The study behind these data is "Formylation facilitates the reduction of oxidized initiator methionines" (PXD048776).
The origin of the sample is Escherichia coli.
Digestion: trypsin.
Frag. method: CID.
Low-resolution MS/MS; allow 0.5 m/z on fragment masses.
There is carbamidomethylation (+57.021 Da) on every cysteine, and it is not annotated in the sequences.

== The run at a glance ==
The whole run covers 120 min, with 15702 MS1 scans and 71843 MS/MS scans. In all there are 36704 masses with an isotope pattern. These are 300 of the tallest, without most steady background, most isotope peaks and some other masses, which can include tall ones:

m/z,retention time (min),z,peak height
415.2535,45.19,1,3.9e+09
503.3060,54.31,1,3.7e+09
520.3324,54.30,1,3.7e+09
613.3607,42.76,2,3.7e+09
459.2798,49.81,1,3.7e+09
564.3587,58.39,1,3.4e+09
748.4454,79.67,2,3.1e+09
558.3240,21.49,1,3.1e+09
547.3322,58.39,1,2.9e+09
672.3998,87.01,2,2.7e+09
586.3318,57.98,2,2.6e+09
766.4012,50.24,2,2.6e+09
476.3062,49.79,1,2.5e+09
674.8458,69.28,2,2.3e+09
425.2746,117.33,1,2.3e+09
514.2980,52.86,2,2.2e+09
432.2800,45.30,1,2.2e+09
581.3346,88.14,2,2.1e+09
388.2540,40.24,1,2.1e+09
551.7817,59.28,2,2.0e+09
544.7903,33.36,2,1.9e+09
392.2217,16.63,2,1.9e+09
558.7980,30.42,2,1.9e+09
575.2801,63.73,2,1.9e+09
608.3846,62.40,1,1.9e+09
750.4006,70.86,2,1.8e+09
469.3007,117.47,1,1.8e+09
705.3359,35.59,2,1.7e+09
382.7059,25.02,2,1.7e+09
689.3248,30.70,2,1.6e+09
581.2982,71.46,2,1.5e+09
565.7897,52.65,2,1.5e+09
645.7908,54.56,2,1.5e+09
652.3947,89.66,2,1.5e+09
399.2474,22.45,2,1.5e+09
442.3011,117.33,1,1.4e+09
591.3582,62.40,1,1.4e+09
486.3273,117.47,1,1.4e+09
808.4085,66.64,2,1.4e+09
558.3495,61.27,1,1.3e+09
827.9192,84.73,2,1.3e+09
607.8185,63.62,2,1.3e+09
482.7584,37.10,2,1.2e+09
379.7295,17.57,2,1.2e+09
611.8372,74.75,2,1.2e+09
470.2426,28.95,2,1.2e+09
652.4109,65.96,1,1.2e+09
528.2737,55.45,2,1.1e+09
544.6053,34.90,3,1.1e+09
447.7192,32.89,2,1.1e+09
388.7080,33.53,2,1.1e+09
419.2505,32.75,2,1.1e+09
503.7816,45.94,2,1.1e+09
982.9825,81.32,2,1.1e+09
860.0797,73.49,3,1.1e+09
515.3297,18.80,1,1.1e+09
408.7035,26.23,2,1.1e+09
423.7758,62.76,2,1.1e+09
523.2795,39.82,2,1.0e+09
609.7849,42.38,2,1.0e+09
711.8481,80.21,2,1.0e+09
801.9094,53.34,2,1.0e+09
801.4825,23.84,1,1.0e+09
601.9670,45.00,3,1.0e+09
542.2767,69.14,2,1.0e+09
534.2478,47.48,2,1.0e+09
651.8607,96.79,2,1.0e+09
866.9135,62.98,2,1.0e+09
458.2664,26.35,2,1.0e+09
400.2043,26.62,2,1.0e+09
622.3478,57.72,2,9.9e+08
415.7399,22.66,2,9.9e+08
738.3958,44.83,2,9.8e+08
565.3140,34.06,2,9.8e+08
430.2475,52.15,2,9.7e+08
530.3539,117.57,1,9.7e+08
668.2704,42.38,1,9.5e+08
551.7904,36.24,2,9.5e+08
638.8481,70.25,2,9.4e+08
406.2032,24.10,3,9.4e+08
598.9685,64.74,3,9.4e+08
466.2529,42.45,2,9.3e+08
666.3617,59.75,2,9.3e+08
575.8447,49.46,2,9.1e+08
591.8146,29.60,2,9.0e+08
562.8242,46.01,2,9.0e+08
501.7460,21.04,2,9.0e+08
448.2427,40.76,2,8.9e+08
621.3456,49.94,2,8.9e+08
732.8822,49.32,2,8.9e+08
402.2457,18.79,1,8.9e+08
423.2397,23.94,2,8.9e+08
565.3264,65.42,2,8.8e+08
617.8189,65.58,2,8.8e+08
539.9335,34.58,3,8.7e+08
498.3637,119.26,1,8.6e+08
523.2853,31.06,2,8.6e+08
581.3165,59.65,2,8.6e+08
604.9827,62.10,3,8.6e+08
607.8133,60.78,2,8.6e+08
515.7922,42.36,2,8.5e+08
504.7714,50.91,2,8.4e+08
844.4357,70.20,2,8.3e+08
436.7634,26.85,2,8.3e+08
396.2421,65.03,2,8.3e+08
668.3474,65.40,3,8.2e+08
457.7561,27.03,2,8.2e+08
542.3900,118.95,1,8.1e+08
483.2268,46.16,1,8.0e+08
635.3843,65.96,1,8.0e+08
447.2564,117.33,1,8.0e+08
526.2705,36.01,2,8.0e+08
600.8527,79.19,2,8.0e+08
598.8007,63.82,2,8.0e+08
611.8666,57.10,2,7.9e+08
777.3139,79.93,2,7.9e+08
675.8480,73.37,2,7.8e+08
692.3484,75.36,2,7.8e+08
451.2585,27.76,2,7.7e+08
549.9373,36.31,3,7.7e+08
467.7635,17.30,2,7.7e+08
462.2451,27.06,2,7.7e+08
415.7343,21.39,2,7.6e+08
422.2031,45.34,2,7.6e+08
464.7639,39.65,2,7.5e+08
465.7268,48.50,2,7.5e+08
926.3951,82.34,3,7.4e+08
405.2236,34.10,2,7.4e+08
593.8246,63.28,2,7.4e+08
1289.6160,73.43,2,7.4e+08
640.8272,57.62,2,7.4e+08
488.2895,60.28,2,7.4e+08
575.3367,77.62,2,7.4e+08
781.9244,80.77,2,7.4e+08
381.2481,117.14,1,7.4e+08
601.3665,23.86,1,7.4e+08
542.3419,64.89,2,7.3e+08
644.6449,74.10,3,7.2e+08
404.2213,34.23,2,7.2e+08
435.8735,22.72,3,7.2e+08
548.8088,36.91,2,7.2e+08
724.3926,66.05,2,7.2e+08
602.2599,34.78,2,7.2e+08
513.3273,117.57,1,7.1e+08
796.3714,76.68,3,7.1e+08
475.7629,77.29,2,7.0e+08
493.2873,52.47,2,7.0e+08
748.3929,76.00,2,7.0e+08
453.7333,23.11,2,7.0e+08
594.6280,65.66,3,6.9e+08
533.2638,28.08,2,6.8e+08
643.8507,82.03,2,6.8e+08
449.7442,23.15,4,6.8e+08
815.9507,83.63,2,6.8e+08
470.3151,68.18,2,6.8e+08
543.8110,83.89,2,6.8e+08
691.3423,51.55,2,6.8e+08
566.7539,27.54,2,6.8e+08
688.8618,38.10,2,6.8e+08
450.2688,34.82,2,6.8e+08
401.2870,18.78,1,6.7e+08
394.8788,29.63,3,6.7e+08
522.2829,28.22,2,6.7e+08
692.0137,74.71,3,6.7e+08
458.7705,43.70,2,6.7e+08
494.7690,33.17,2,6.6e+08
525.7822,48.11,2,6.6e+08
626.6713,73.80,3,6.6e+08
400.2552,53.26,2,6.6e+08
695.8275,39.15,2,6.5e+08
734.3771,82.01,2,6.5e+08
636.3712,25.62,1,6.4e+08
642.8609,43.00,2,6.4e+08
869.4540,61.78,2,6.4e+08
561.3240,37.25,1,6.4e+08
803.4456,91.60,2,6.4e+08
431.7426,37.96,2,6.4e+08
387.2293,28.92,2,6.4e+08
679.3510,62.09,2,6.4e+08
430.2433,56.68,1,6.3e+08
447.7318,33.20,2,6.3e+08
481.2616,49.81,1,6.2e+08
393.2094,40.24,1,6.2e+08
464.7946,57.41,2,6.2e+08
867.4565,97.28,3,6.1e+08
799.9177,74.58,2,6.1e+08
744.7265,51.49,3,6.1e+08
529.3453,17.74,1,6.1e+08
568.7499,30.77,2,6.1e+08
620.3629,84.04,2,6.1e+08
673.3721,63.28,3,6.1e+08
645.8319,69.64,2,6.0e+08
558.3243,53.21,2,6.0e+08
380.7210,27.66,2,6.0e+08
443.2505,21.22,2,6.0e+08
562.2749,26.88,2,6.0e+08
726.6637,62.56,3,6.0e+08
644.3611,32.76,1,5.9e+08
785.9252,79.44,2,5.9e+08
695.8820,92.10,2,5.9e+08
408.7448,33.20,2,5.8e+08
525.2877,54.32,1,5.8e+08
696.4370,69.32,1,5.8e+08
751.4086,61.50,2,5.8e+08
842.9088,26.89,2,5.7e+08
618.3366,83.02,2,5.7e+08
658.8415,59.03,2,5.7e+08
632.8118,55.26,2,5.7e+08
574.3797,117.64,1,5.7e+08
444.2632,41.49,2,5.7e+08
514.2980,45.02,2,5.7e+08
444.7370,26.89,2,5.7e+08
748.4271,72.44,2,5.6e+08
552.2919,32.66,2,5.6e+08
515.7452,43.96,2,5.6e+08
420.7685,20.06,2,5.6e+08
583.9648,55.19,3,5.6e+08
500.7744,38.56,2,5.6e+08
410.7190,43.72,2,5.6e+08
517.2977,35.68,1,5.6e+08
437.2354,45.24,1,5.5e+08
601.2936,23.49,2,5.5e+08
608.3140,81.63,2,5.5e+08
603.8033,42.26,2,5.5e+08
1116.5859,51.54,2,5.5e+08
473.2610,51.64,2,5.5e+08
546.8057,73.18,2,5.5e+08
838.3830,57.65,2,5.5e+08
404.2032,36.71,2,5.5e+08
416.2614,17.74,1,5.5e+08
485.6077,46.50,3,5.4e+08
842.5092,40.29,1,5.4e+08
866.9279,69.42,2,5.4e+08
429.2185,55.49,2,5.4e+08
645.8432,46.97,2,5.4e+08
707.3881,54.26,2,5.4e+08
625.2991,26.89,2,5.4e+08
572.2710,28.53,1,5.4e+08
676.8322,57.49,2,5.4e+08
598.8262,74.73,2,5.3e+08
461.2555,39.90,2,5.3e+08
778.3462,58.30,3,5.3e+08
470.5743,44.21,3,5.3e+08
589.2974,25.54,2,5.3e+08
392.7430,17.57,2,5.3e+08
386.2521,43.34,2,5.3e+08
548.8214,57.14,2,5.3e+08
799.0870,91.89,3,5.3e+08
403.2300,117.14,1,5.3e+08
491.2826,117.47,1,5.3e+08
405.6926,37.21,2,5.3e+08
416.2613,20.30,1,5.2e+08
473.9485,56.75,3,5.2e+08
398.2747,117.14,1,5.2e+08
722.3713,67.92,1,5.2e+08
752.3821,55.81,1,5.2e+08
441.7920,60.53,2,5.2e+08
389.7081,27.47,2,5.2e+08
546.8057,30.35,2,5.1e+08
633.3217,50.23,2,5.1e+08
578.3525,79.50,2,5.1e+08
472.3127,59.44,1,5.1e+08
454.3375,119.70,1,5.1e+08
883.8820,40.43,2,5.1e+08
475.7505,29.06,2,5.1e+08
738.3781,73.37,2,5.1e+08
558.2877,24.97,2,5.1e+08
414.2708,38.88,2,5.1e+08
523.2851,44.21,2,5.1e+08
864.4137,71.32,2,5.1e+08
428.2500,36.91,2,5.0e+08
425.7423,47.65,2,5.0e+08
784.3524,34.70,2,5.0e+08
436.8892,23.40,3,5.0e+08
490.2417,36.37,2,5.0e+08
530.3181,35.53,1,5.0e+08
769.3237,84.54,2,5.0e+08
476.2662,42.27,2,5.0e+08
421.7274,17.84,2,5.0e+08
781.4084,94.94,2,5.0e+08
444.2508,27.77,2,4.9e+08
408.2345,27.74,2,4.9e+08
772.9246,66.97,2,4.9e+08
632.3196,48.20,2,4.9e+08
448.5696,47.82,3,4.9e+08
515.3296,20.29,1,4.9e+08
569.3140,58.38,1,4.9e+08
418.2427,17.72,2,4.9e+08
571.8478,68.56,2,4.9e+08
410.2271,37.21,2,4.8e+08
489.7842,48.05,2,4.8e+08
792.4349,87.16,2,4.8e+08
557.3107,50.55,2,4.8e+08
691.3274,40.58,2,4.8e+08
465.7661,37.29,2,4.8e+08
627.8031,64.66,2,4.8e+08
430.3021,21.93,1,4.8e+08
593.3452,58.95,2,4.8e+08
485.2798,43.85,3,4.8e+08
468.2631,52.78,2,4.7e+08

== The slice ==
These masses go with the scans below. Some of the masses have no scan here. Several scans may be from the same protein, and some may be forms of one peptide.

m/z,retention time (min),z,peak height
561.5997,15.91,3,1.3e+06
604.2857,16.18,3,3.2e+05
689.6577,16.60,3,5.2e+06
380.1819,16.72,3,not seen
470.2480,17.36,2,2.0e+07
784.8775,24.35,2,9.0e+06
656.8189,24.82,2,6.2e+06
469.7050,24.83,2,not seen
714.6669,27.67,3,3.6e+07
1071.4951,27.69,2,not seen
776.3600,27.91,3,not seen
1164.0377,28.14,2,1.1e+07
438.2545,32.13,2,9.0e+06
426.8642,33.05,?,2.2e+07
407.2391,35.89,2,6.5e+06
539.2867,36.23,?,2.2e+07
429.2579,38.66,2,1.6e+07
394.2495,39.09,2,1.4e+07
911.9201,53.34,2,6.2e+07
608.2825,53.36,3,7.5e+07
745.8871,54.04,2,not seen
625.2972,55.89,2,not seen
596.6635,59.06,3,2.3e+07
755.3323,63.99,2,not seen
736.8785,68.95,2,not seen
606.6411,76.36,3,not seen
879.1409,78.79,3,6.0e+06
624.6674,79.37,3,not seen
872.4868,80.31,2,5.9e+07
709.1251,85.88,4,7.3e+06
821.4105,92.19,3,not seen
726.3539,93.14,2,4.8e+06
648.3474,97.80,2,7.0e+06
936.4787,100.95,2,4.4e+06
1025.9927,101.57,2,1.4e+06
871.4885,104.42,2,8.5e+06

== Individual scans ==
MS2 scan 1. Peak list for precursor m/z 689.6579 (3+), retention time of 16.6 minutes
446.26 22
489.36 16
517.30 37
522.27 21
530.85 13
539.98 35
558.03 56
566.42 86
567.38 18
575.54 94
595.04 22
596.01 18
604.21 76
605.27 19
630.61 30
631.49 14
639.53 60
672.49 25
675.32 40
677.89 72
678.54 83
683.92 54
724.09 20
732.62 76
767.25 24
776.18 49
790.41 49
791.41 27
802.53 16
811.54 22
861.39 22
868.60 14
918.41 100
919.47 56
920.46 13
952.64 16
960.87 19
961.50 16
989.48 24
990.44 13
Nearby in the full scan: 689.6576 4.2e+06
Assigned peaks: 446.26 [y4], 517.30 [y5], 604.21 [y6], 675.32 [y7], 790.41 [y8], 861.39 [y9], 918.41 [y10], 989.48 [y11], 522.27 [b4], 489.36 [b8^2], 539.98 [b9^2], 575.54 [b10^2], 639.53 [b12^2], 732.62 [b14^2], 776.18 [b15^2], 811.54 [b16^2], 868.60 [b17^2], 802.53 [b16-H2O^2], 960.87 [b19^2 or y19-H2O^2], 683.92 [p-H2O^3], 605.27 [y6 iso1], 791.41 [y8 iso1], 919.47 [y10 iso1], 990.44 [y11 iso1]
Potential peptides:
1) QQQHAQQQTAGADASANNAK (0.99)
Source protein: Chaperone protein DnaK (dnaK, P0A6Z0)

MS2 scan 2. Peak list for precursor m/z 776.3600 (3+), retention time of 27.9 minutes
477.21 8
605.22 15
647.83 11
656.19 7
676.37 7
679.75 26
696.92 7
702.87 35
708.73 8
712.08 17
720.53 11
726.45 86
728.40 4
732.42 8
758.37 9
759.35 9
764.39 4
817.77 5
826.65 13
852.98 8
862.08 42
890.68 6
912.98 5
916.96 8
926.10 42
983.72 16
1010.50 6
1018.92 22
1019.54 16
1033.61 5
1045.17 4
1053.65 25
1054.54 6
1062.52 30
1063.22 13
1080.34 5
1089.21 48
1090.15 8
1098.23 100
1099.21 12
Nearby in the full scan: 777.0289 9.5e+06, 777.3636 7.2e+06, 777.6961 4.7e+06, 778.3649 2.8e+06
Assigned peaks: 477.21 [y5], 605.22 [y7], 676.37 [y8], 1033.61 [y11], 912.98 [y18^2], 647.83 [b11^2], 712.08 [b12^2], 826.65 [b14^2], 862.08 [b15^2], 890.68 [b16^2], 926.10 [b17^2], 983.72 [b18^2], 1018.92 [b19^2], 1062.52 [b20^2], 1098.23 [b21^2], 702.87 [b12-H2O^2], 852.98 [b15-H2O^2], 916.96 [b17-H2O^2], 1053.65 [b20-H2O^2], 1089.21 [b21-H2O^2]
Potential peptides:
1) LM[+15.9949]EIAQQQHAQQQTAGADASAN (0.99)
Source protein: Chaperone protein DnaK (dnaK, P0A6Z0)

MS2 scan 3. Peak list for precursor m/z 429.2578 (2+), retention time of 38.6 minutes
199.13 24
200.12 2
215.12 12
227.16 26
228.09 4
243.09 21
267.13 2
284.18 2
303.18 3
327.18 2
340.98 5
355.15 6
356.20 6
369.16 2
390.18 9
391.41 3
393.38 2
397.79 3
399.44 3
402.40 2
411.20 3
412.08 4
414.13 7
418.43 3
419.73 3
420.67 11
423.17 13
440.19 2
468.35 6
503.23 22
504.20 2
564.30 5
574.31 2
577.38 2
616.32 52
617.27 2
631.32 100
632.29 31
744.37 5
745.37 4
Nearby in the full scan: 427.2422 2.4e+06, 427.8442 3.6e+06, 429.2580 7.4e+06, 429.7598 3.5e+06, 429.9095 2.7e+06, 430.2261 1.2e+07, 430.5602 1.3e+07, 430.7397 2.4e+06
Assigned peaks: 390.18 [y4], 503.23 [y5], 574.31 [y6], 631.32 [y7], 744.37 [y8], 227.16 [b2], 284.18 [b3], 355.15 [b4], 468.35 [b5], 243.09 [y5-H2O^2], 199.13 [a2], 327.18 [a4], 504.20 [y5 iso1], 632.29 [y7 iso1]
Potential peptides:
1) ILGAIGEGK (0.99)
Source protein: Probable hypoxanthine oxidase XdhD (xdhD, Q8XD64)

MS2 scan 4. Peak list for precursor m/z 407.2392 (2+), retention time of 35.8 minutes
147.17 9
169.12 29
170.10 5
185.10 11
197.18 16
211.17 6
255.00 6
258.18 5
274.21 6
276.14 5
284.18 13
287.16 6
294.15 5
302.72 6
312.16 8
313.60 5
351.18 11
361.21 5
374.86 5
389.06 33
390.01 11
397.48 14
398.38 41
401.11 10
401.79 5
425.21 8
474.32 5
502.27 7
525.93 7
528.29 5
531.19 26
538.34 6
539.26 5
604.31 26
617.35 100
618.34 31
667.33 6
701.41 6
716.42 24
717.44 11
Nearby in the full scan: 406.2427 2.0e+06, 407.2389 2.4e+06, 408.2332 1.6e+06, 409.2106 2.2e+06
Assigned peaks: 147.17 [y1], 276.14 [y2], 389.06 [y3], 502.27 [y4], 617.35 [y5], 716.42 [y6], 197.18 [b2], 312.16 [b3], 425.21 [b4], 538.34 [b5], 667.33 [b6], 258.18 [y2-H2O], 294.15 [b3-H2O], 169.12 [a2], 284.18 [a3], 398.38 [p-H2O^2], 390.01 [y3 iso1], 618.34 [y5 iso1], 717.44 [y6 iso1]
Potential peptides:
1) PVDIIEK (0.99)
Source protein: Carbamate kinase-like protein YqeA (yqeA, Q46807)

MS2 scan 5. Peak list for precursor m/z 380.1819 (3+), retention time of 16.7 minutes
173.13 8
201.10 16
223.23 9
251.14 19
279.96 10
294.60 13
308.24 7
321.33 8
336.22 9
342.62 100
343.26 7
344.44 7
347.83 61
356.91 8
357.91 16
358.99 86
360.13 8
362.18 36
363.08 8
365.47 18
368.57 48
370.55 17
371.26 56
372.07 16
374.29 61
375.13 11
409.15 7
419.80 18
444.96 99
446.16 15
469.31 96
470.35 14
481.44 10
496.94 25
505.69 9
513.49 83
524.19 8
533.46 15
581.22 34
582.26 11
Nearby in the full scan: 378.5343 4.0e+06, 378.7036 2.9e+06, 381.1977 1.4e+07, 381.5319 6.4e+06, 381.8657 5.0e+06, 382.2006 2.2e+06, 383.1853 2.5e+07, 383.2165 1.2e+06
Assigned peaks: 409.15 [y3], 524.19 [y4], 581.22 [y5], 347.83 [y6^2], 444.96 [y8^2], 513.49 [y9^2], 342.62 [y9^3], 251.14 [b2], 279.96 [b5^2], 496.94 [b9^2], 356.91 [b7-H2O^2], 223.23 [b4^2 or a2], 374.29 [p-H2O^3], 582.26 [y5 iso1]
Potential peptides:
1) IHGHIGDM[+15.9949]DK (0.99)
Source protein: Probable hypoxanthine oxidase XdhD (xdhD, Q8XD64)

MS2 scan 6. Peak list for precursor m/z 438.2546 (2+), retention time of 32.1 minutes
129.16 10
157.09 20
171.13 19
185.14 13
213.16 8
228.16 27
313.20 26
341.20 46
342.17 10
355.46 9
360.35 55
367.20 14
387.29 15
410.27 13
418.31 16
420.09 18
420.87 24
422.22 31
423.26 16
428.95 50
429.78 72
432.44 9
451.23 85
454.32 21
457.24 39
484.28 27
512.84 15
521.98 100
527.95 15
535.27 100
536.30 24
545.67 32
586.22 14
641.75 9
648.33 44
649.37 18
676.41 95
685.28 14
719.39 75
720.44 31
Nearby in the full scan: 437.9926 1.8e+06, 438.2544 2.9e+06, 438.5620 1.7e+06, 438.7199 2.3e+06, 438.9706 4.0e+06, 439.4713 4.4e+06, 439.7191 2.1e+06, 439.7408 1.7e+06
Assigned peaks: 422.22 [y3], 535.27 [y4], 648.33 [y5], 719.39 [y6], 360.35 [y6^2], 157.09 [b2], 228.16 [b3], 341.20 [b4], 454.32 [b5], 313.20 [a4], 129.16 [a2 or y1-H2O], 428.95 [p-H2O^2], 536.30 [y4 iso1], 649.37 [y5 iso1], 720.44 [y6 iso1]
Potential peptides:
1) GVAIIM[+15.9949]QK (0.99)
Source protein: Probable hypoxanthine oxidase XdhD (xdhD, Q8XD64)

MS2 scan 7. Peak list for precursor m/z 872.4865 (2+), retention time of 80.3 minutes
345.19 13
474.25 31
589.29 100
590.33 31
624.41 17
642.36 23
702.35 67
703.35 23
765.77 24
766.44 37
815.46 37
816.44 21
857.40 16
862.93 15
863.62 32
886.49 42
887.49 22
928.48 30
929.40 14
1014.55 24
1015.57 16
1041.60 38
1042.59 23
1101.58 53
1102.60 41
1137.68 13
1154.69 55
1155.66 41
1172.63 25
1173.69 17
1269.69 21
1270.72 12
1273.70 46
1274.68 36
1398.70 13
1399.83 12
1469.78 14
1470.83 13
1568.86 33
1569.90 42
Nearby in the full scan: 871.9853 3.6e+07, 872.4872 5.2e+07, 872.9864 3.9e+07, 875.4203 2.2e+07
Assigned peaks: none made
Potential peptides: unassigned

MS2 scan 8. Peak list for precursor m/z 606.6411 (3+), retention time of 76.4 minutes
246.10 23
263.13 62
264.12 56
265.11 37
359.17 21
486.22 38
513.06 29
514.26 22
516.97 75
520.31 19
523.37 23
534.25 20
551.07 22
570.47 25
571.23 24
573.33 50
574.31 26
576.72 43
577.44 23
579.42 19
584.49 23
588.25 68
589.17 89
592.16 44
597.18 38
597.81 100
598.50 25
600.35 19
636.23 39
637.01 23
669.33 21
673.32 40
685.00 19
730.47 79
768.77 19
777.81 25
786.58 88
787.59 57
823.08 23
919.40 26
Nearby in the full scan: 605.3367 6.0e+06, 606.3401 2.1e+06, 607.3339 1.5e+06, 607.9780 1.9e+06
Assigned peaks: 246.10 [y2], 359.17 [y3], 673.32 [y6], 486.22 [y9^2], 534.25 [y10^2], 919.40 [b8], 516.97 [b9^2], 573.33 [b10^2], 730.47 [b13^2], 786.58 [y7 or y14^2]
Potential peptides:
1) VM[+15.9949]M[+15.9949]IDEPAILDQAIAR (0.99)
Source protein: Sugar phosphatase YidA (yidA, P0A8Y5)

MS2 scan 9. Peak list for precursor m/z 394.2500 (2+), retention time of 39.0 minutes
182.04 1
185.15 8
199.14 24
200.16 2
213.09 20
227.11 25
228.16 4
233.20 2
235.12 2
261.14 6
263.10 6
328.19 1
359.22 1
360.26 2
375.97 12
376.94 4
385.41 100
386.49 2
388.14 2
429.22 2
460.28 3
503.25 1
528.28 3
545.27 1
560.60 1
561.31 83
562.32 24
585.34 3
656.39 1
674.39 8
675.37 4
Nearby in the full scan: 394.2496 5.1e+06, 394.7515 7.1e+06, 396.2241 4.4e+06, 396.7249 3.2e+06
Assigned peaks: 460.28 [y4], 561.31 [y5], 674.39 [y6], 227.11 [b2], 199.14 [a2], 385.41 [p-H2O^2], 562.32 [y5 iso1], 675.37 [y6 iso1]
Potential peptides:
1) ILTALEK (0.55)
Source protein: Probable hypoxanthine oxidase XdhD (xdhD, Q8XD64), if the peptide is right

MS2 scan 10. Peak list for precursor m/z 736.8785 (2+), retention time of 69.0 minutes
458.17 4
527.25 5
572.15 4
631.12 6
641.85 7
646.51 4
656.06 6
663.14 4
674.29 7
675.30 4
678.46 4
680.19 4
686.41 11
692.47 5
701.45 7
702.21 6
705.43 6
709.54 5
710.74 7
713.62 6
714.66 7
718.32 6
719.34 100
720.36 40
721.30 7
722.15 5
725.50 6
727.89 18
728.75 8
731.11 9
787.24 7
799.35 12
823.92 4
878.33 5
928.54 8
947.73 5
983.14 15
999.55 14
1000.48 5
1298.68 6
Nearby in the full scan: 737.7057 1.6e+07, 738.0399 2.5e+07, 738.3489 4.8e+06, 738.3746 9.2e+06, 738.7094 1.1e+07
Assigned peaks: 686.41 [y6], 799.35 [y7], 928.54 [y8], 999.55 [y9], 674.29 [b6], 787.24 [b7], 1298.68 [b12], 527.25 [b5-H2O], 727.89 [p-H2O^2], 1000.48 [y9 iso1]
Potential peptides:
1) EACIAELNLNAVR (0.99)
Source protein: 5'-methylthioadenosine/S-adenosylhomocysteine nucleosidase (mtnN, P0AF14)

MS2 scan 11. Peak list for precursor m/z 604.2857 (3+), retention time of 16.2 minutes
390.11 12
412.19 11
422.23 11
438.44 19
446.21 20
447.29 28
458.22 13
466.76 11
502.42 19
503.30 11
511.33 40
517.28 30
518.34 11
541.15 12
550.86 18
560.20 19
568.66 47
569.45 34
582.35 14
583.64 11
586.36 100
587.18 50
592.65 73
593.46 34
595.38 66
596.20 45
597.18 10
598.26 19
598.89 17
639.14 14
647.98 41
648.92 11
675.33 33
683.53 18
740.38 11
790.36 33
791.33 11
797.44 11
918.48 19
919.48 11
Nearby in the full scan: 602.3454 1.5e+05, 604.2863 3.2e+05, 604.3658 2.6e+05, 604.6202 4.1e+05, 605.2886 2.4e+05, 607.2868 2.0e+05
Relative to scan 1, this peptide measures about 256.12 Da lighter. Recurring here: that scan's y4, y5, y7, y8 and y10. Moved by the same mass, divided by the ion's charge: that scan's b12^2 to 511.33 (b10^2 here), b15^2 to 647.98 (b13^2 here), b16^2 to 683.53 (b14^2 here), b17^2 to 740.38 (b15^2 here).
Assigned peaks: 446.21 [y4], 517.28 [y5], 675.33 [y7], 790.36 [y8], 918.48 [y10], 511.33 [b10^2], 568.66 [b11^2], 647.98 [b13^2], 683.53 [b14^2], 740.38 [b15^2], 797.44 [b16^2], 466.76 [b9-H2O^2], 502.42 [b10-H2O^2], 595.38 [b12-H2O^2], 447.29 [b8^2 or b4-H2O], 598.26 [p-H2O^3], 518.34 [y5 iso1], 791.33 [y8 iso1], 919.48 [y10 iso1]
Potential peptides:
1) QHAQQQTAGADASANNAK (0.99)
Source protein: Chaperone protein DnaK (dnaK, P0A6Z0)

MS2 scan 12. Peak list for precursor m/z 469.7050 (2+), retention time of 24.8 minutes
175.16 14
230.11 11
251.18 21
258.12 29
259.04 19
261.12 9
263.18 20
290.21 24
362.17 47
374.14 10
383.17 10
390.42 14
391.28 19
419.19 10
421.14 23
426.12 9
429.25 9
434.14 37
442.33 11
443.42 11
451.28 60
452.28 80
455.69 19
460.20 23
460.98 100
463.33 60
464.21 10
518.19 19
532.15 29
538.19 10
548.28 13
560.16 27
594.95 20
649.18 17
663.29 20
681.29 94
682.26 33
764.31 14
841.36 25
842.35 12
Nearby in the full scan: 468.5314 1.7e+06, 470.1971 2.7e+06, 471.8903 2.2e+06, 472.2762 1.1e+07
Assigned peaks: 175.16 [y1], 290.21 [y2], 419.19 [y3], 518.19 [y4], 681.29 [y5], 841.36 [y6], 258.12 [b2], 421.14 [b3], 649.18 [b5], 764.31 [b6], 663.29 [y5-H2O], 230.11 [a2], 460.98 [p-H2O^2], 682.26 [y5 iso1], 842.35 [y6 iso1]
Potential peptides:
1) PCYVEDR (0.99)
Source protein: Probable hypoxanthine oxidase XdhD (xdhD, Q8XD64)

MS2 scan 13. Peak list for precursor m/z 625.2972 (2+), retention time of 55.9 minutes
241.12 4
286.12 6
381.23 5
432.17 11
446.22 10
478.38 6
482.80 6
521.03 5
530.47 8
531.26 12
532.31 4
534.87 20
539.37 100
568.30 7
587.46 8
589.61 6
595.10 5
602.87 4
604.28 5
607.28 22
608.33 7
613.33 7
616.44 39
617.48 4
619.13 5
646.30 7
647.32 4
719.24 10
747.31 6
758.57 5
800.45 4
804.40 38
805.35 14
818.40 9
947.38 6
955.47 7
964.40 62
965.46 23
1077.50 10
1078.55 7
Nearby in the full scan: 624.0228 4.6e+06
Assigned peaks: 432.17 [y3], 531.26 [y4], 646.30 [y5], 747.31 [y6], 804.40 [y7], 964.40 [y8], 482.80 [y8^2], 1077.50 [y9], 539.37 [y9^2], 286.12 [b3], 446.22 [b4], 604.28 [b6], 719.24 [b7], 818.40 [b8], 955.47 [b9], 534.87 [b10^2], 800.45 [b8-H2O], 616.44 [p-H2O^2], 532.31 [y4 iso1], 805.35 [y7 iso1], 965.46 [y8 iso1], 1078.55 [y9 iso1]
Potential peptides:
1) TAICGTDVHIY (0.99)
Source protein: L-threonine 3-dehydrogenase (tdh, Q8XEJ1)

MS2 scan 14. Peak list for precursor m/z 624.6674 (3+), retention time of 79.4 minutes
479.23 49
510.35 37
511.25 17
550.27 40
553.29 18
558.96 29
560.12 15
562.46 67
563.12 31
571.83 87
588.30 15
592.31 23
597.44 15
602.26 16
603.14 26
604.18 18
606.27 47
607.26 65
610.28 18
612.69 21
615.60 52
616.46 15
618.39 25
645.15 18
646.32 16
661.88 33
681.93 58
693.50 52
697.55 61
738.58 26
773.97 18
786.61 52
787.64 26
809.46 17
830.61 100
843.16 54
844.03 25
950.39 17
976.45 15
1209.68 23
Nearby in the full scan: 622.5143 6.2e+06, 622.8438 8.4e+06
Assigned peaks: 479.23 [y4], 550.27 [y5], 950.39 [y9], 681.93 [y14^2], 773.97 [y16^2], 830.61 [y17^2], 510.35 [b5], 809.46 [b9], 1209.68 [b13], 661.88 [b14^2], 697.55 [b15^2], 558.96 [y11-H2O^2], 738.58 [y15^2 or b8], 511.25 [b5 iso1]
Potential peptides:
1) IVLALGGNALGDDLAGQM[+15.9949]K (0.99)
Source protein: Carbamate kinase-like protein YqeA (yqeA, Q46807)

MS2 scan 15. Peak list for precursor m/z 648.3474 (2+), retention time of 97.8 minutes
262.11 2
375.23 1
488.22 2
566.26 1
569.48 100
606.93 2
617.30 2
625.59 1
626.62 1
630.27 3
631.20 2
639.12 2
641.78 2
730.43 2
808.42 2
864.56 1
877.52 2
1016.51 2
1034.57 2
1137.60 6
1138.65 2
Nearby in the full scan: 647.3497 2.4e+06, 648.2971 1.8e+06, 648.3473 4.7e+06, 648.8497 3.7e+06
Assigned peaks: 262.11 [y2], 375.23 [y3], 488.22 [y4], 617.30 [y5], 730.43 [y6], 1137.60 [y9], 569.48 [y9^2], 566.26 [b5], 808.42 [b7], 1034.57 [b9], 1016.51 [b9-H2O], 1138.65 [y9 iso1]
Potential peptides:
1) SAPYFLEILDK (0.99)
Source protein: Sugar phosphatase YidA (yidA, P0A8Y5)

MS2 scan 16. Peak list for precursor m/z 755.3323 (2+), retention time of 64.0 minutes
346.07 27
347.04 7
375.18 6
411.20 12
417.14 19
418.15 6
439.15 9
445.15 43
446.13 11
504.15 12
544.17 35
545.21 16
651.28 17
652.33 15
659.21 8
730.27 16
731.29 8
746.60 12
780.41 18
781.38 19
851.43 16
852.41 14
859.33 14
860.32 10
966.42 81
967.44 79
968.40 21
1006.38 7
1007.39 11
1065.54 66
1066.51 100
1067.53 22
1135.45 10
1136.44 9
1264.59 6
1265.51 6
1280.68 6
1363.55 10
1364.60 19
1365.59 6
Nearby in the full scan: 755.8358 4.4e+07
Assigned peaks: 375.18 [y3], 504.15 [y4], 651.28 [y5], 780.41 [y6], 851.43 [y7], 966.42 [y8], 1065.54 [y9], 346.07 [b3], 445.15 [b4], 544.17 [b5], 659.21 [b6], 730.27 [b7], 859.33 [b8], 1006.38 [b9], 1135.45 [b10], 1264.59 [b11], 1363.55 [b12], 417.14 [a4], 746.60 [p-H2O^2], 446.13 [b4 iso1], 545.21 [b5 iso1], 731.29 [b7 iso1], 1136.44 [b10 iso1], 1265.51 [b11 iso1]
Potential peptides:
1) DDDVVDAEFEEVK (0.99)
Source protein: Chaperone protein DnaK (dnaK, P0A6Z0)

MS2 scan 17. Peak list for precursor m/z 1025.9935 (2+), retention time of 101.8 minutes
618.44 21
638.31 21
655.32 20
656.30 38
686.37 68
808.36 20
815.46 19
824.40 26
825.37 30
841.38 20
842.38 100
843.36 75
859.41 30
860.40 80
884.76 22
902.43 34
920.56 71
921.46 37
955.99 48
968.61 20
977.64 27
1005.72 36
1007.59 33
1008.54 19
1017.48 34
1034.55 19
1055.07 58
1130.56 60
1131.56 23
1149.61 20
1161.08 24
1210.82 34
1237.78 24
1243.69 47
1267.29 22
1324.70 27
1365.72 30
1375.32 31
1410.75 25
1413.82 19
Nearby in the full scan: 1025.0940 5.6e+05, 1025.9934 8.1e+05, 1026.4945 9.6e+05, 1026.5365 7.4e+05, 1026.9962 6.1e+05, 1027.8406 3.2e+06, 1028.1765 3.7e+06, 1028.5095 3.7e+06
Assigned peaks: 686.37 [y5], 815.46 [y6], 902.43 [y7], 1017.48 [y8], 1130.56 [y9], 1243.69 [y10], 1413.82 [y12], 638.31 [b5], 808.36 [b7], 1034.55 [b9], 1149.61 [b10], 1365.72 [b12]
Potential peptides:
1) IFDM[+15.9949]DGLLIDSEPLWDR (0.90)
Source protein: Hexitol phosphatase B (hxpB, Q7ADF8)

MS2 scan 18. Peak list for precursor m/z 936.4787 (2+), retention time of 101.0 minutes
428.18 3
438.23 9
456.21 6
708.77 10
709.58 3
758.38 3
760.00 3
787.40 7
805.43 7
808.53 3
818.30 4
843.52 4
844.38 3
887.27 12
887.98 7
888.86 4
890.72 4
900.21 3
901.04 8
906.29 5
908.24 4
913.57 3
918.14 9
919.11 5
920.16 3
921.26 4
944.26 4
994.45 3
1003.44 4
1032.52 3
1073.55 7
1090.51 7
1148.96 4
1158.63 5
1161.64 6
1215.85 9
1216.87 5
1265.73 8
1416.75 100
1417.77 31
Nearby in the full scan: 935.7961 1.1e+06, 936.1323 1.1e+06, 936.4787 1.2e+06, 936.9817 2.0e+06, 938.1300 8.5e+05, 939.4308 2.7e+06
Assigned peaks: 843.52 [y7], 1003.44 [y8], 1090.51 [y9], 1161.64 [y10], 1416.75 [y13], 708.77 [y13^2], 758.38 [y14^2], 901.04 [y17^2], 456.21 [b5], 1073.55 [y9-NH3], 438.23 [b5-H2O], 428.18 [a5], 1417.77 [y13 iso1]
Potential peptides:
1) APTSVPSAASCALEEILR (0.90)
Source protein: Probable hypoxanthine oxidase XdhD (xdhD, Q8XD64)

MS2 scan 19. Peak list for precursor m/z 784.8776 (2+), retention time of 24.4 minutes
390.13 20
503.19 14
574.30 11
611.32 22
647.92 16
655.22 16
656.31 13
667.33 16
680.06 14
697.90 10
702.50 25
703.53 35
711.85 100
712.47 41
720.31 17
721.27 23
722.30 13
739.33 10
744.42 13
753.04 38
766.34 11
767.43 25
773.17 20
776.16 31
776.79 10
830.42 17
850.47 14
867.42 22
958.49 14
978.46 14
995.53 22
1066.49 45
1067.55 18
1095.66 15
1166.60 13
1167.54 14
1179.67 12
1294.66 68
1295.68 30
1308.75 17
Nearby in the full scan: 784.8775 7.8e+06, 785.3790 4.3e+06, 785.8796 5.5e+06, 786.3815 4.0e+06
Assigned peaks: 611.32 [y5], 739.33 [y6], 867.42 [y7], 995.53 [y8], 1066.49 [y9], 1179.67 [y10], 1308.75 [y11], 390.13 [b3], 503.19 [b4], 574.30 [b5], 702.50 [b6], 830.42 [b7], 958.49 [b8], 1095.66 [b9], 1166.60 [b10], 1294.66 [b11], 647.92 [b11^2], 711.85 [b12^2], 978.46 [y8-NH3], 776.16 [p-H2O^2], 1067.55 [y9 iso1], 1295.68 [b11 iso1]
Potential peptides:
1) LM[+15.9949]EIAQQQHAQQQ (0.99)
Source protein: Chaperone protein DnaK (dnaK, P0A6Z0)

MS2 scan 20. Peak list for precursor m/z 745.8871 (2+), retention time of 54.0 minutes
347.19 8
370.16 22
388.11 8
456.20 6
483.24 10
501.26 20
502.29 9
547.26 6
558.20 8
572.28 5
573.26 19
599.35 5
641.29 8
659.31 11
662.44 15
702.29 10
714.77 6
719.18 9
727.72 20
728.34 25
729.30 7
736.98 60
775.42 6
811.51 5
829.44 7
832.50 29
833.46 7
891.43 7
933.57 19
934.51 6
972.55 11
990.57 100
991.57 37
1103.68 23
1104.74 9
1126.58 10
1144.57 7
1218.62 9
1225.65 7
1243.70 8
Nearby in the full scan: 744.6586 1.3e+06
Assigned peaks: 347.19 [y3], 547.26 [y5], 662.44 [y6], 775.42 [y7], 832.50 [y8], 933.57 [y9], 990.57 [y10], 1103.68 [y11], 1218.62 [y12], 702.29 [y15^2], 388.11 [b5], 501.26 [b6], 558.20 [b7], 659.31 [b8], 829.44 [b10], 1144.57 [b13], 1243.70 [b14], 972.55 [y10-H2O], 370.16 [b5-H2O], 483.24 [b6-H2O], 641.29 [b8-H2O], 811.51 [b10-H2O], 1126.58 [b13-H2O], 1225.65 [b14-H2O], 736.98 [p-H2O^2], 502.29 [b6 iso1], 833.46 [y8 iso1], 934.51 [y9 iso1], 991.57 [y10 iso1], 1104.74 [y11 iso1]
Potential peptides:
1) SGGADIGTGLDTVVTK (0.99)
Source protein: Probable hypoxanthine oxidase XdhD (xdhD, Q8XD64)

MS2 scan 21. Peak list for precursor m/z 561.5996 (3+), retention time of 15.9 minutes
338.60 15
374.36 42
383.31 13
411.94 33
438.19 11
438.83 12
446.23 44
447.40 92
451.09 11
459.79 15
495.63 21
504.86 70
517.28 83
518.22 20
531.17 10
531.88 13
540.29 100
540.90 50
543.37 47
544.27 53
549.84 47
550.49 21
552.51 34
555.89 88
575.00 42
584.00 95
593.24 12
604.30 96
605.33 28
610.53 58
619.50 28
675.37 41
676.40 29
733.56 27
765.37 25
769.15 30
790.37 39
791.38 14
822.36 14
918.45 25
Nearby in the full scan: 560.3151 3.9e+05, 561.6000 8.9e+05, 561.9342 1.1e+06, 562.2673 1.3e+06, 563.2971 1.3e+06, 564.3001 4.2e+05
Against scan 11, this peptide measures about 128.06 Da lighter. Shared peaks include that scan's y4, y5, y7, y8 and y10. Moved by the same mass, divided by the ion's charge: that scan's b10^2 to 447.40 (b9^2 here), b11^2 to 504.86 (b10^2 here), b13^2 to 584.00 (b12^2 here), b14^2 to 619.50 (b13^2 here), b16^2 to 733.56 (b15^2 here).
Assigned peaks: 446.23 [y4], 517.28 [y5], 604.30 [y6], 675.37 [y7], 790.37 [y8], 918.45 [y10], 459.79 [y10^2], 593.24 [b5], 765.37 [b7], 383.31 [b7^2], 822.36 [b8], 411.94 [b8^2], 447.40 [b9^2], 504.86 [b10^2], 540.29 [b11^2], 584.00 [b12^2], 619.50 [b13^2], 733.56 [b15^2], 769.15 [b16^2], 438.19 [b9-H2O^2], 495.63 [y11^2 or b10-H2O^2], 555.89 [p-H2O^3], 518.22 [y5 iso1], 605.33 [y6 iso1], 791.38 [y8 iso1]
Potential peptides:
1) HAQQQTAGADASANNAK (0.99)
Source protein: Chaperone protein DnaK (dnaK, P0A6Z0)

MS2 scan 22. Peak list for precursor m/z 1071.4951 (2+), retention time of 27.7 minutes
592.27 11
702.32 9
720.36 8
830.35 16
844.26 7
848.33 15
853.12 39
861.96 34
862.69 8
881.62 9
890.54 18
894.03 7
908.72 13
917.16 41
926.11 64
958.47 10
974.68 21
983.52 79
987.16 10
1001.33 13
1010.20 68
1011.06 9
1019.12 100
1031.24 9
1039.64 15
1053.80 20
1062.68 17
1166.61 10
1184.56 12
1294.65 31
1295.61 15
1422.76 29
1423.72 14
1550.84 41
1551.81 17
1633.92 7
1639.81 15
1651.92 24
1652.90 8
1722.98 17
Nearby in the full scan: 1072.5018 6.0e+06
Against scan 2, this peptide measures about 185.08 Da lighter. The peaks in common include scan 2's b15^2, b16^2, b17^2, b18^2 and b19^2. Shifted by that mass: scan 2's y11 to 848.33 (y9 here).
Assigned peaks: 592.27 [y7], 720.36 [y8], 848.33 [y9], 1184.56 [y12], 1639.81 [y16], 702.32 [b6], 958.47 [b8], 1166.61 [b10], 1294.65 [b11], 1422.76 [b12], 1550.84 [b13], 1651.92 [b14], 1722.98 [b15], 861.96 [b15^2], 890.54 [b16^2], 926.11 [b17^2], 983.52 [b18^2], 1019.12 [b19^2], 1633.92 [b14-H2O], 830.35 [b7 or y9-H2O], 1062.68 [p-H2O^2], 1295.61 [b11 iso1], 1423.72 [b12 iso1], 1551.81 [b13 iso1], 1652.90 [b14 iso1]
Potential peptides:
1) LM[+15.9949]EIAQQQHAQQQTAGADAS (0.99)
Source protein: Chaperone protein DnaK (dnaK, P0A6Z0)

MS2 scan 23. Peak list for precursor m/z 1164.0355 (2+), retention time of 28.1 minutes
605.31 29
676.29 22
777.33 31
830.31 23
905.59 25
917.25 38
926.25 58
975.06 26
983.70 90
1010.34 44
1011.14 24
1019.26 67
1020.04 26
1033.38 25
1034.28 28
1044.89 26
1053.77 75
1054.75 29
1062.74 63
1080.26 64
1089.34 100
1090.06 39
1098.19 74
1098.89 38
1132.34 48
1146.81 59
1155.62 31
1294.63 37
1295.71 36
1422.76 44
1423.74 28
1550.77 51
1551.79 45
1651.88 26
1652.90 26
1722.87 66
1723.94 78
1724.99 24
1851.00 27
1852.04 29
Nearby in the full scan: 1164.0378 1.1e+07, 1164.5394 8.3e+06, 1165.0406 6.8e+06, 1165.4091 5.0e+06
Same neutral mass as scan 2, at another charge and at about the same time. The peaks in common include that scan's b17^2, b18^2, b19^2, b20^2, b21^2, y7, y8 and y11.
Assigned peaks: 605.31 [y7], 676.29 [y8], 777.33 [y9], 905.59 [y10], 1033.38 [y11], 1034.28 [y20^2], 830.31 [b7], 1294.63 [b11], 1422.76 [b12], 1550.77 [b13], 1651.88 [b14], 1722.87 [b15], 1851.00 [b17], 926.25 [b17^2], 983.70 [b18^2], 1019.26 [b19^2], 1062.74 [b20^2], 1098.19 [b21^2], 1295.71 [b11 iso1], 1423.74 [b12 iso1], 1551.79 [b13 iso1], 1652.90 [b14 iso1], 1723.94 [b15 iso1], 1852.04 [b17 iso1]
Potential peptides:
1) LM[+15.9949]EIAQQQHAQQQTAGADASAN (0.99)
Source protein: Chaperone protein DnaK (dnaK, P0A6Z0)

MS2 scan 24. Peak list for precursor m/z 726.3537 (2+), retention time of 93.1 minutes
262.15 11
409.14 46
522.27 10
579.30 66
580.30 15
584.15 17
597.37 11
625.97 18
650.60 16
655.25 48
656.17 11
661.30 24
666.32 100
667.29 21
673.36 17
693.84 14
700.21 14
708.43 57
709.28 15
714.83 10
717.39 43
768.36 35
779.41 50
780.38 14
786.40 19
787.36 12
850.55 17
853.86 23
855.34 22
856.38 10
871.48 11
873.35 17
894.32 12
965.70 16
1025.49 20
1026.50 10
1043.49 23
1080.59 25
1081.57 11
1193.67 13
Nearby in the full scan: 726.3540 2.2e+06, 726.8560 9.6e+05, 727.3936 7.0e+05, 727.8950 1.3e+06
Assigned peaks: 262.15 [y2], 409.14 [y3], 522.27 [y4], 579.30 [y5], 666.32 [y6], 779.41 [y7], 850.55 [y8], 965.70 [y9], 1080.59 [y10], 1193.67 [y11], 597.37 [y11^2], 673.36 [b6], 786.40 [b7], 873.35 [b8], 1043.49 [b10], 584.15 [b5-H2O], 655.25 [b6-H2O], 768.36 [b7-H2O], 855.34 [b8-H2O], 1025.49 [b10-H2O], 717.39 [p-H2O^2], 580.30 [y5 iso1], 656.17 [b6-H2O iso1], 667.29 [y6 iso1], 780.38 [y7 iso1], 787.36 [b7 iso1], 856.38 [b8-H2O iso1], 1026.50 [b10-H2O iso1], 1081.57 [y10 iso1]
Potential peptides:
1) EEIDDALSGLFSR (0.99)
Source protein: Probable hypoxanthine oxidase XdhD (xdhD, Q8XD64)

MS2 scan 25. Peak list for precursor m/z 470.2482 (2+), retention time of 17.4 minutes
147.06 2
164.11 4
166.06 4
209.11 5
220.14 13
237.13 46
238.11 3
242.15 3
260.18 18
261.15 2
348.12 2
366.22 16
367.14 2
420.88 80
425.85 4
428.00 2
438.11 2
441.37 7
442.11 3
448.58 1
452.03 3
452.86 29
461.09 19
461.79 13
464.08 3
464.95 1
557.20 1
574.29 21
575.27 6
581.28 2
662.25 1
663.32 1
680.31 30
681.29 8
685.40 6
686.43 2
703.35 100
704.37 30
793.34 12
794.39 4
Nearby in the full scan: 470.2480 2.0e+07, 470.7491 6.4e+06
Assigned peaks: 147.06 [y1], 260.18 [y2], 574.29 [y5], 703.35 [y6], 420.88 [y7^2], 237.13 [b2], 366.22 [b3], 680.31 [b6], 793.34 [b7], 242.15 [y2-H2O], 685.40 [y6-H2O], 220.14 [b2-NH3], 348.12 [b3-H2O], 662.25 [b6-H2O], 209.11 [a2], 461.09 [p-H2O^2], 367.14 [b3 iso1], 575.27 [y5 iso1], 681.29 [b6 iso1], 686.43 [y6-H2O iso1], 704.37 [y6 iso1], 794.39 [b7 iso1]
Potential peptides:
1) VHEGQELK (0.99)
Source protein: Probable hypoxanthine oxidase XdhD (xdhD, Q8XD64)

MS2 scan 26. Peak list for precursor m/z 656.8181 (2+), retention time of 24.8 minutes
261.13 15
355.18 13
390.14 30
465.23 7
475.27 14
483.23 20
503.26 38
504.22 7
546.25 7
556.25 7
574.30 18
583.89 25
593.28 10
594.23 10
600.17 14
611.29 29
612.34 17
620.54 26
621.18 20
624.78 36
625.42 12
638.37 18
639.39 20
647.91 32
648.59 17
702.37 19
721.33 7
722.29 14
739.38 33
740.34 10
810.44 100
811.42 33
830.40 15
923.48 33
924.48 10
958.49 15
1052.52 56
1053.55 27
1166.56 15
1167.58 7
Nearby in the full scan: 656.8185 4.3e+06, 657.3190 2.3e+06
Against scan 19, this peptide measures about 256.12 Da lighter. Recurring here: that scan's b3, b4, b5, b6, b7, b8 and b10. Shifted by that mass, divided by the ion's charge: scan 19's b12^2 to 583.89 (b10^2 here), y5 to 355.18 (y3 here), y6 to 483.23 (y4 here), y7 to 611.29 (y5 here), y8 to 739.38 (y6 here).
Assigned peaks: 355.18 [y3], 483.23 [y4], 611.29 [y5], 739.38 [y6], 810.44 [y7], 923.48 [y8], 1052.52 [y9], 261.13 [b2], 390.14 [b3], 503.26 [b4], 574.30 [b5], 702.37 [b6], 830.40 [b7], 958.49 [b8], 1166.56 [b10], 583.89 [b10^2], 465.23 [y4-H2O], 593.28 [y5-H2O], 594.23 [y5-NH3], 721.33 [y6-H2O], 722.29 [y6-NH3], 556.25 [b5-H2O], 475.27 [a4], 546.25 [a5], 647.91 [p-H2O^2], 504.22 [b4 iso1], 740.34 [y6 iso1], 811.42 [y7 iso1], 924.48 [y8 iso1], 1053.55 [y9 iso1], 1167.58 [b10 iso1]
Potential peptides:
1) LM[+15.9949]EIAQQQHAQ (0.99)
Source protein: Chaperone protein DnaK (dnaK, P0A6Z0)

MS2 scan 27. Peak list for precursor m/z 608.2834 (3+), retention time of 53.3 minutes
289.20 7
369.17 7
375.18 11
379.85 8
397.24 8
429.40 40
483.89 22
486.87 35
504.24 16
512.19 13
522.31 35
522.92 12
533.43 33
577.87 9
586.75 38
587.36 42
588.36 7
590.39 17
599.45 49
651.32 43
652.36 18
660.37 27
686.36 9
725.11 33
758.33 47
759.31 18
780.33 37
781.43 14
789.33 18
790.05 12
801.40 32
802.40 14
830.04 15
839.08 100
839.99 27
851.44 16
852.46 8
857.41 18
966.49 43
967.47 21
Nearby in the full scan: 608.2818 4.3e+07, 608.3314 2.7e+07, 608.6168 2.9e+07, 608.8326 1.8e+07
Relative to scan 16, this peptide measures about 313.18 Da heavier. Recurring here: that scan's y3, y4, y5, y6, y7 and y8. Moved by the same mass: scan 16's b4 to 758.33 (b7 here), b5 to 857.41 (b8 here).
Assigned peaks: 375.18 [y3], 504.24 [y4], 651.32 [y5], 780.33 [y6], 851.44 [y7], 966.49 [y8], 483.89 [y8^2], 533.43 [y9^2], 758.33 [b7], 379.85 [b7^2], 857.41 [b8], 429.40 [b8^2], 486.87 [b9^2], 522.31 [b10^2], 586.75 [b11^2], 660.37 [b12^2], 725.11 [b13^2], 789.33 [b14^2], 839.08 [b15^2], 577.87 [b11-H2O^2], 830.04 [b15-H2O^2], 652.36 [y5 iso1], 759.31 [b7 iso1], 781.43 [y6 iso1], 852.46 [y7 iso1], 967.47 [y8 iso1]
Potential peptides:
1) NAKDDDVVDAEFEEVK (0.99)
Source protein: Chaperone protein DnaK (dnaK, P0A6Z0)

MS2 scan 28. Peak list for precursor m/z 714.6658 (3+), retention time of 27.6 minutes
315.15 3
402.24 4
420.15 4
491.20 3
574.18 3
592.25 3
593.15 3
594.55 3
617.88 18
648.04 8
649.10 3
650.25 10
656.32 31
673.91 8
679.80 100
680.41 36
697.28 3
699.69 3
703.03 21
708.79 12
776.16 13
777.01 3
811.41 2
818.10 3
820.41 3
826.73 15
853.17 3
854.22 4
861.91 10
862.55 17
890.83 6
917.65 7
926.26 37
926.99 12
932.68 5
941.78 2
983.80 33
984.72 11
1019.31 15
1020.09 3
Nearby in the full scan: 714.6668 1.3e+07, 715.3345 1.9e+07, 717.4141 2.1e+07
Same neutral mass as scan 22, at another charge and at about the same time. Recurring here: scan 22's b15^2, b17^2, b18^2, b19^2 and y7.
Assigned peaks: 420.15 [y5], 491.20 [y6], 592.25 [y7], 820.41 [y16^2], 941.78 [y18^2], 826.73 [b14^2], 861.91 [b15^2], 926.26 [b17^2], 983.80 [b18^2], 1019.31 [b19^2], 402.24 [y5-H2O], 811.41 [y16-H2O^2], 703.03 [b12-H2O^2], 708.79 [p-H2O^3]
Potential peptides:
1) LM[+15.9949]EIAQQQHAQQQTAGADAS (0.99)
Source protein: Chaperone protein DnaK (dnaK, P0A6Z0)

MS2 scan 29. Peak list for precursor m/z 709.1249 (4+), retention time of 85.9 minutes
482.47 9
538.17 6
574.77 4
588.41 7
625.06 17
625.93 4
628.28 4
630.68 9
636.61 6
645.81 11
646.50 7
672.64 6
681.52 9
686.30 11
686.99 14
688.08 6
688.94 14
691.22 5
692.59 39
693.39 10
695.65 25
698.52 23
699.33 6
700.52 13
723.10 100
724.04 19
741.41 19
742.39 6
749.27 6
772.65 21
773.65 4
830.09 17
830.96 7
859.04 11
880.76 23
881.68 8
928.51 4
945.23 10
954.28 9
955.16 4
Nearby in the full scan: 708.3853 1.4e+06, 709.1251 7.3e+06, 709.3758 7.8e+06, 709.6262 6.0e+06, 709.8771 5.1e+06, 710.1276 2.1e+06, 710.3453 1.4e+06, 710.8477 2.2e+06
Assigned peaks: 625.06 [y11^2], 723.10 [y13^2], 482.47 [y13^3], 772.65 [y14^2], 830.09 [y15^2], 880.76 [y16^2], 628.28 [b6], 741.41 [b7], 588.41 [b10^2], 645.81 [b11^2], 695.65 [b12^2], 692.59 [y18-H2O^3], 686.30 [b12-H2O^2], 698.52 [y18^3 or y6-NH3], 859.04 [b23^3 or y23-H2O^3], 954.28 [y17^2 or b17-H2O^2], 742.39 [b7 iso1]
Potential peptides:
1) LKAEEGIWM[+15.9949]TDVPVPELGHNDLLIK (0.90)
Source protein: L-threonine 3-dehydrogenase (tdh, Q8XEJ1)

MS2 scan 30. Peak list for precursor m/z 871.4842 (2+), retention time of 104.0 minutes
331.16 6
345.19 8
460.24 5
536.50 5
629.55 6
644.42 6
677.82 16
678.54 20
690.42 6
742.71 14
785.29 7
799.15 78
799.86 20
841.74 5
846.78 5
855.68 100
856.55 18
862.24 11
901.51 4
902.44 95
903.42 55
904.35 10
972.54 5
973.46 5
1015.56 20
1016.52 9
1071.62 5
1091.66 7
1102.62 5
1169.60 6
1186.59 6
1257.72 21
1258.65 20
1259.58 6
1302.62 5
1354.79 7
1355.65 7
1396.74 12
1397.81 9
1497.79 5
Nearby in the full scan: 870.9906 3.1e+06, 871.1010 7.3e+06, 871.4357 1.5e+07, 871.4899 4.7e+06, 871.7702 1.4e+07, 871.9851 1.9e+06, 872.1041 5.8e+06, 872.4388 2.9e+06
Assigned peaks: 331.16 [y3], 460.24 [y4], 644.42 [y6], 1015.56 [y9], 1102.62 [y10], 1302.62 [y12], 1169.60 [b12], 862.24 [p-H2O^2], 1016.52 [y9 iso1]
Potential peptides:
1) VAAVVAESEEIALEALK (0.90)
Source protein: Probable hypoxanthine oxidase XdhD (xdhD, Q8XD64)

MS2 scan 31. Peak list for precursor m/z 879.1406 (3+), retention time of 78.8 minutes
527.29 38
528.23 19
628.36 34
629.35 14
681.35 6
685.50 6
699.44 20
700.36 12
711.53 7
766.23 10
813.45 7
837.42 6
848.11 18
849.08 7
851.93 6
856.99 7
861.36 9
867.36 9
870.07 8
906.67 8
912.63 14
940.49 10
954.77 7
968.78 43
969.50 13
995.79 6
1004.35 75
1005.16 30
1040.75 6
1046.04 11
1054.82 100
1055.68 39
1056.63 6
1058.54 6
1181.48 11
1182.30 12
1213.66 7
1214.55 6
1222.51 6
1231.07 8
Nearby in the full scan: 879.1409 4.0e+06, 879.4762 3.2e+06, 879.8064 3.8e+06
Assigned peaks: 527.29 [y5], 628.36 [y6], 699.44 [y7], 940.49 [y9], 711.53 [y14^2], 861.36 [y17^2], 1213.66 [b11], 848.11 [b16^2], 968.78 [b18^2], 1004.35 [b19^2], 1054.82 [b20^2], 1181.48 [b23^2], 1231.07 [b24^2], 681.35 [y7-H2O], 851.93 [y17-H2O^2], 1046.04 [b20-NH3^2 or b20-H2O^2], 629.35 [y6 iso1], 1214.55 [b11 iso1]
Potential peptides:
1) ILFHGAQM[+15.9949]LGEPVADVQLATPGVVR via the M+1 peak (0.90)
Source protein: Probable hypoxanthine oxidase XdhD (xdhD, Q8XD64)

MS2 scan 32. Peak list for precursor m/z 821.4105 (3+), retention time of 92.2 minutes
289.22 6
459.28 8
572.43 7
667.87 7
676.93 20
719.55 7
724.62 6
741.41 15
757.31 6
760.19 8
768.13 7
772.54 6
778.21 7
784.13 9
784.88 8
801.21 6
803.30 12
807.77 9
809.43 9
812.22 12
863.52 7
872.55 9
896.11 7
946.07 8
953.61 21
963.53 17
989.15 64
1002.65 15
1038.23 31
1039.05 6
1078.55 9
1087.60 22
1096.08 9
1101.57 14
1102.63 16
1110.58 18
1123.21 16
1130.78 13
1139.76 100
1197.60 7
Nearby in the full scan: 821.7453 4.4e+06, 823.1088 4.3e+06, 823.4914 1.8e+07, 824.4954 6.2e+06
Assigned peaks: 289.22 [y3], 459.28 [y5], 572.43 [y6], 719.55 [y7], 963.53 [y9], 1110.58 [y10], 1197.60 [y11], 724.62 [y13^2], 768.13 [y14^2], 896.11 [y16^2], 953.61 [y17^2], 989.15 [y18^2], 1096.08 [y20^2], 1139.76 [y21^2], 760.19 [y21^3], 676.93 [b13^2], 807.77 [b15^2], 872.55 [b16^2], 946.07 [b17^2], 1002.65 [b18^2], 1038.23 [b19^2], 1123.21 [b21^2], 1130.78 [y21-H2O^2], 667.87 [b13-H2O^2], 741.41 [b14-H2O^2], 863.52 [b16-H2O^2], 1078.55 [b20-H2O^2]
Potential peptides:
1) AISDVADQQSHLSFDEFLAVAAK (0.99)
Source protein: 5'-methylthioadenosine/S-adenosylhomocysteine nucleosidase (mtnN, P0AF14)

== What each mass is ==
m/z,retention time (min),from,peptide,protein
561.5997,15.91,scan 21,HAQQQTAGADASANNAK,dnaK
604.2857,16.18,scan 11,QHAQQQTAGADASANNAK,dnaK
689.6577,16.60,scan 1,QQQHAQQQTAGADASANNAK,dnaK
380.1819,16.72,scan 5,IHGHIGDM[+15.9949]DK,xdhD
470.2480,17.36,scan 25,VHEGQELK,xdhD
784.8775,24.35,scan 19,LM[+15.9949]EIAQQQHAQQQ,dnaK
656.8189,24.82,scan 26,LM[+15.9949]EIAQQQHAQ,dnaK
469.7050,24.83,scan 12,PCYVEDR,xdhD
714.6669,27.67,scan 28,LM[+15.9949]EIAQQQHAQQQTAGADAS,dnaK
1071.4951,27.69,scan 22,LM[+15.9949]EIAQQQHAQQQTAGADAS,dnaK
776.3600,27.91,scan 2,LM[+15.9949]EIAQQQHAQQQTAGADASAN,dnaK
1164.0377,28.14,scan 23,LM[+15.9949]EIAQQQHAQQQTAGADASAN,dnaK
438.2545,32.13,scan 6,GVAIIM[+15.9949]QK,xdhD
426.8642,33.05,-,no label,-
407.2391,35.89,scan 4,PVDIIEK,yqeA
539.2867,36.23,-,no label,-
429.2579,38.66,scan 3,ILGAIGEGK,xdhD
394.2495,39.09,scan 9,ILTALEK (uncertain),"xdhD, if the peptide is right"
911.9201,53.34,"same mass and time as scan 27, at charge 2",NAKDDDVVDAEFEEVK,dnaK
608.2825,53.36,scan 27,NAKDDDVVDAEFEEVK,dnaK
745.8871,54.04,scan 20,SGGADIGTGLDTVVTK,xdhD
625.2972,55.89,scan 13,TAICGTDVHIY,tdh
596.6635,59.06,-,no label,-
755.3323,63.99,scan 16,DDDVVDAEFEEVK,dnaK
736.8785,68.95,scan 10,EACIAELNLNAVR,mtnN
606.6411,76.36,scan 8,VM[+15.9949]M[+15.9949]IDEPAILDQAIAR,yidA
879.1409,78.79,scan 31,ILFHGAQM[+15.9949]LGEPVADVQLATPGVVR via the M+1 peak,xdhD
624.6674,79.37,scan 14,IVLALGGNALGDDLAGQM[+15.9949]K,yqeA
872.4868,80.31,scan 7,no label,-
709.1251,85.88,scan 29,LKAEEGIWM[+15.9949]TDVPVPELGHNDLLIK,tdh
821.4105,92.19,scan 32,AISDVADQQSHLSFDEFLAVAAK,mtnN
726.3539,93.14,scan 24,EEIDDALSGLFSR,xdhD
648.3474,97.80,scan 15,SAPYFLEILDK,yidA
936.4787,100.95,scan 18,APTSVPSAASCALEEILR,xdhD
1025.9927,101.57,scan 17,IFDM[+15.9949]DGLLIDSEPLWDR,hxpB
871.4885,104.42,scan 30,VAAVVAESEEIALEALK,xdhD

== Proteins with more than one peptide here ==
- Scans 1, 2, 11, 16, 19, 21, 22, 23, 26, 27 and 28: 9 peptides of Chaperone protein DnaK (dnaK, P0A6Z0). These scans cover residues 598-635 of its 638 residues.
- Scans 3, 5, 6, 12, 18, 20, 24, 25, 30 and 31: 10 peptides of Probable hypoxanthine oxidase XdhD (xdhD, Q8XD64). These scans cover residues 122-134, 189-195, 272-288, 361-370, 592-626, 649-656, 681-696 and 749-773 of its 956 residues. Scan 9 may belong here too.
- Scans 4 and 14: 2 peptides of Carbamate kinase-like protein YqeA (yqeA, Q46807). These scans cover residues 5-23 and 165-171 of its 310 residues.
- Scans 8 and 15: 2 peptides of Sugar phosphatase YidA (yidA, P0A8Y5). These scans cover residues 154-169 and 183-193 of its 270 residues.
- Scans 10 and 32: 2 peptides of 5'-methylthioadenosine/S-adenosylhomocysteine nucleosidase (mtnN, P0AF14). These scans cover residues 130-142 and 194-216 of its 232 residues.
- Scans 13 and 29: 2 peptides of L-threonine 3-dehydrogenase (tdh, Q8XEJ1). These scans cover residues 7-31 and 35-45 of its 341 residues.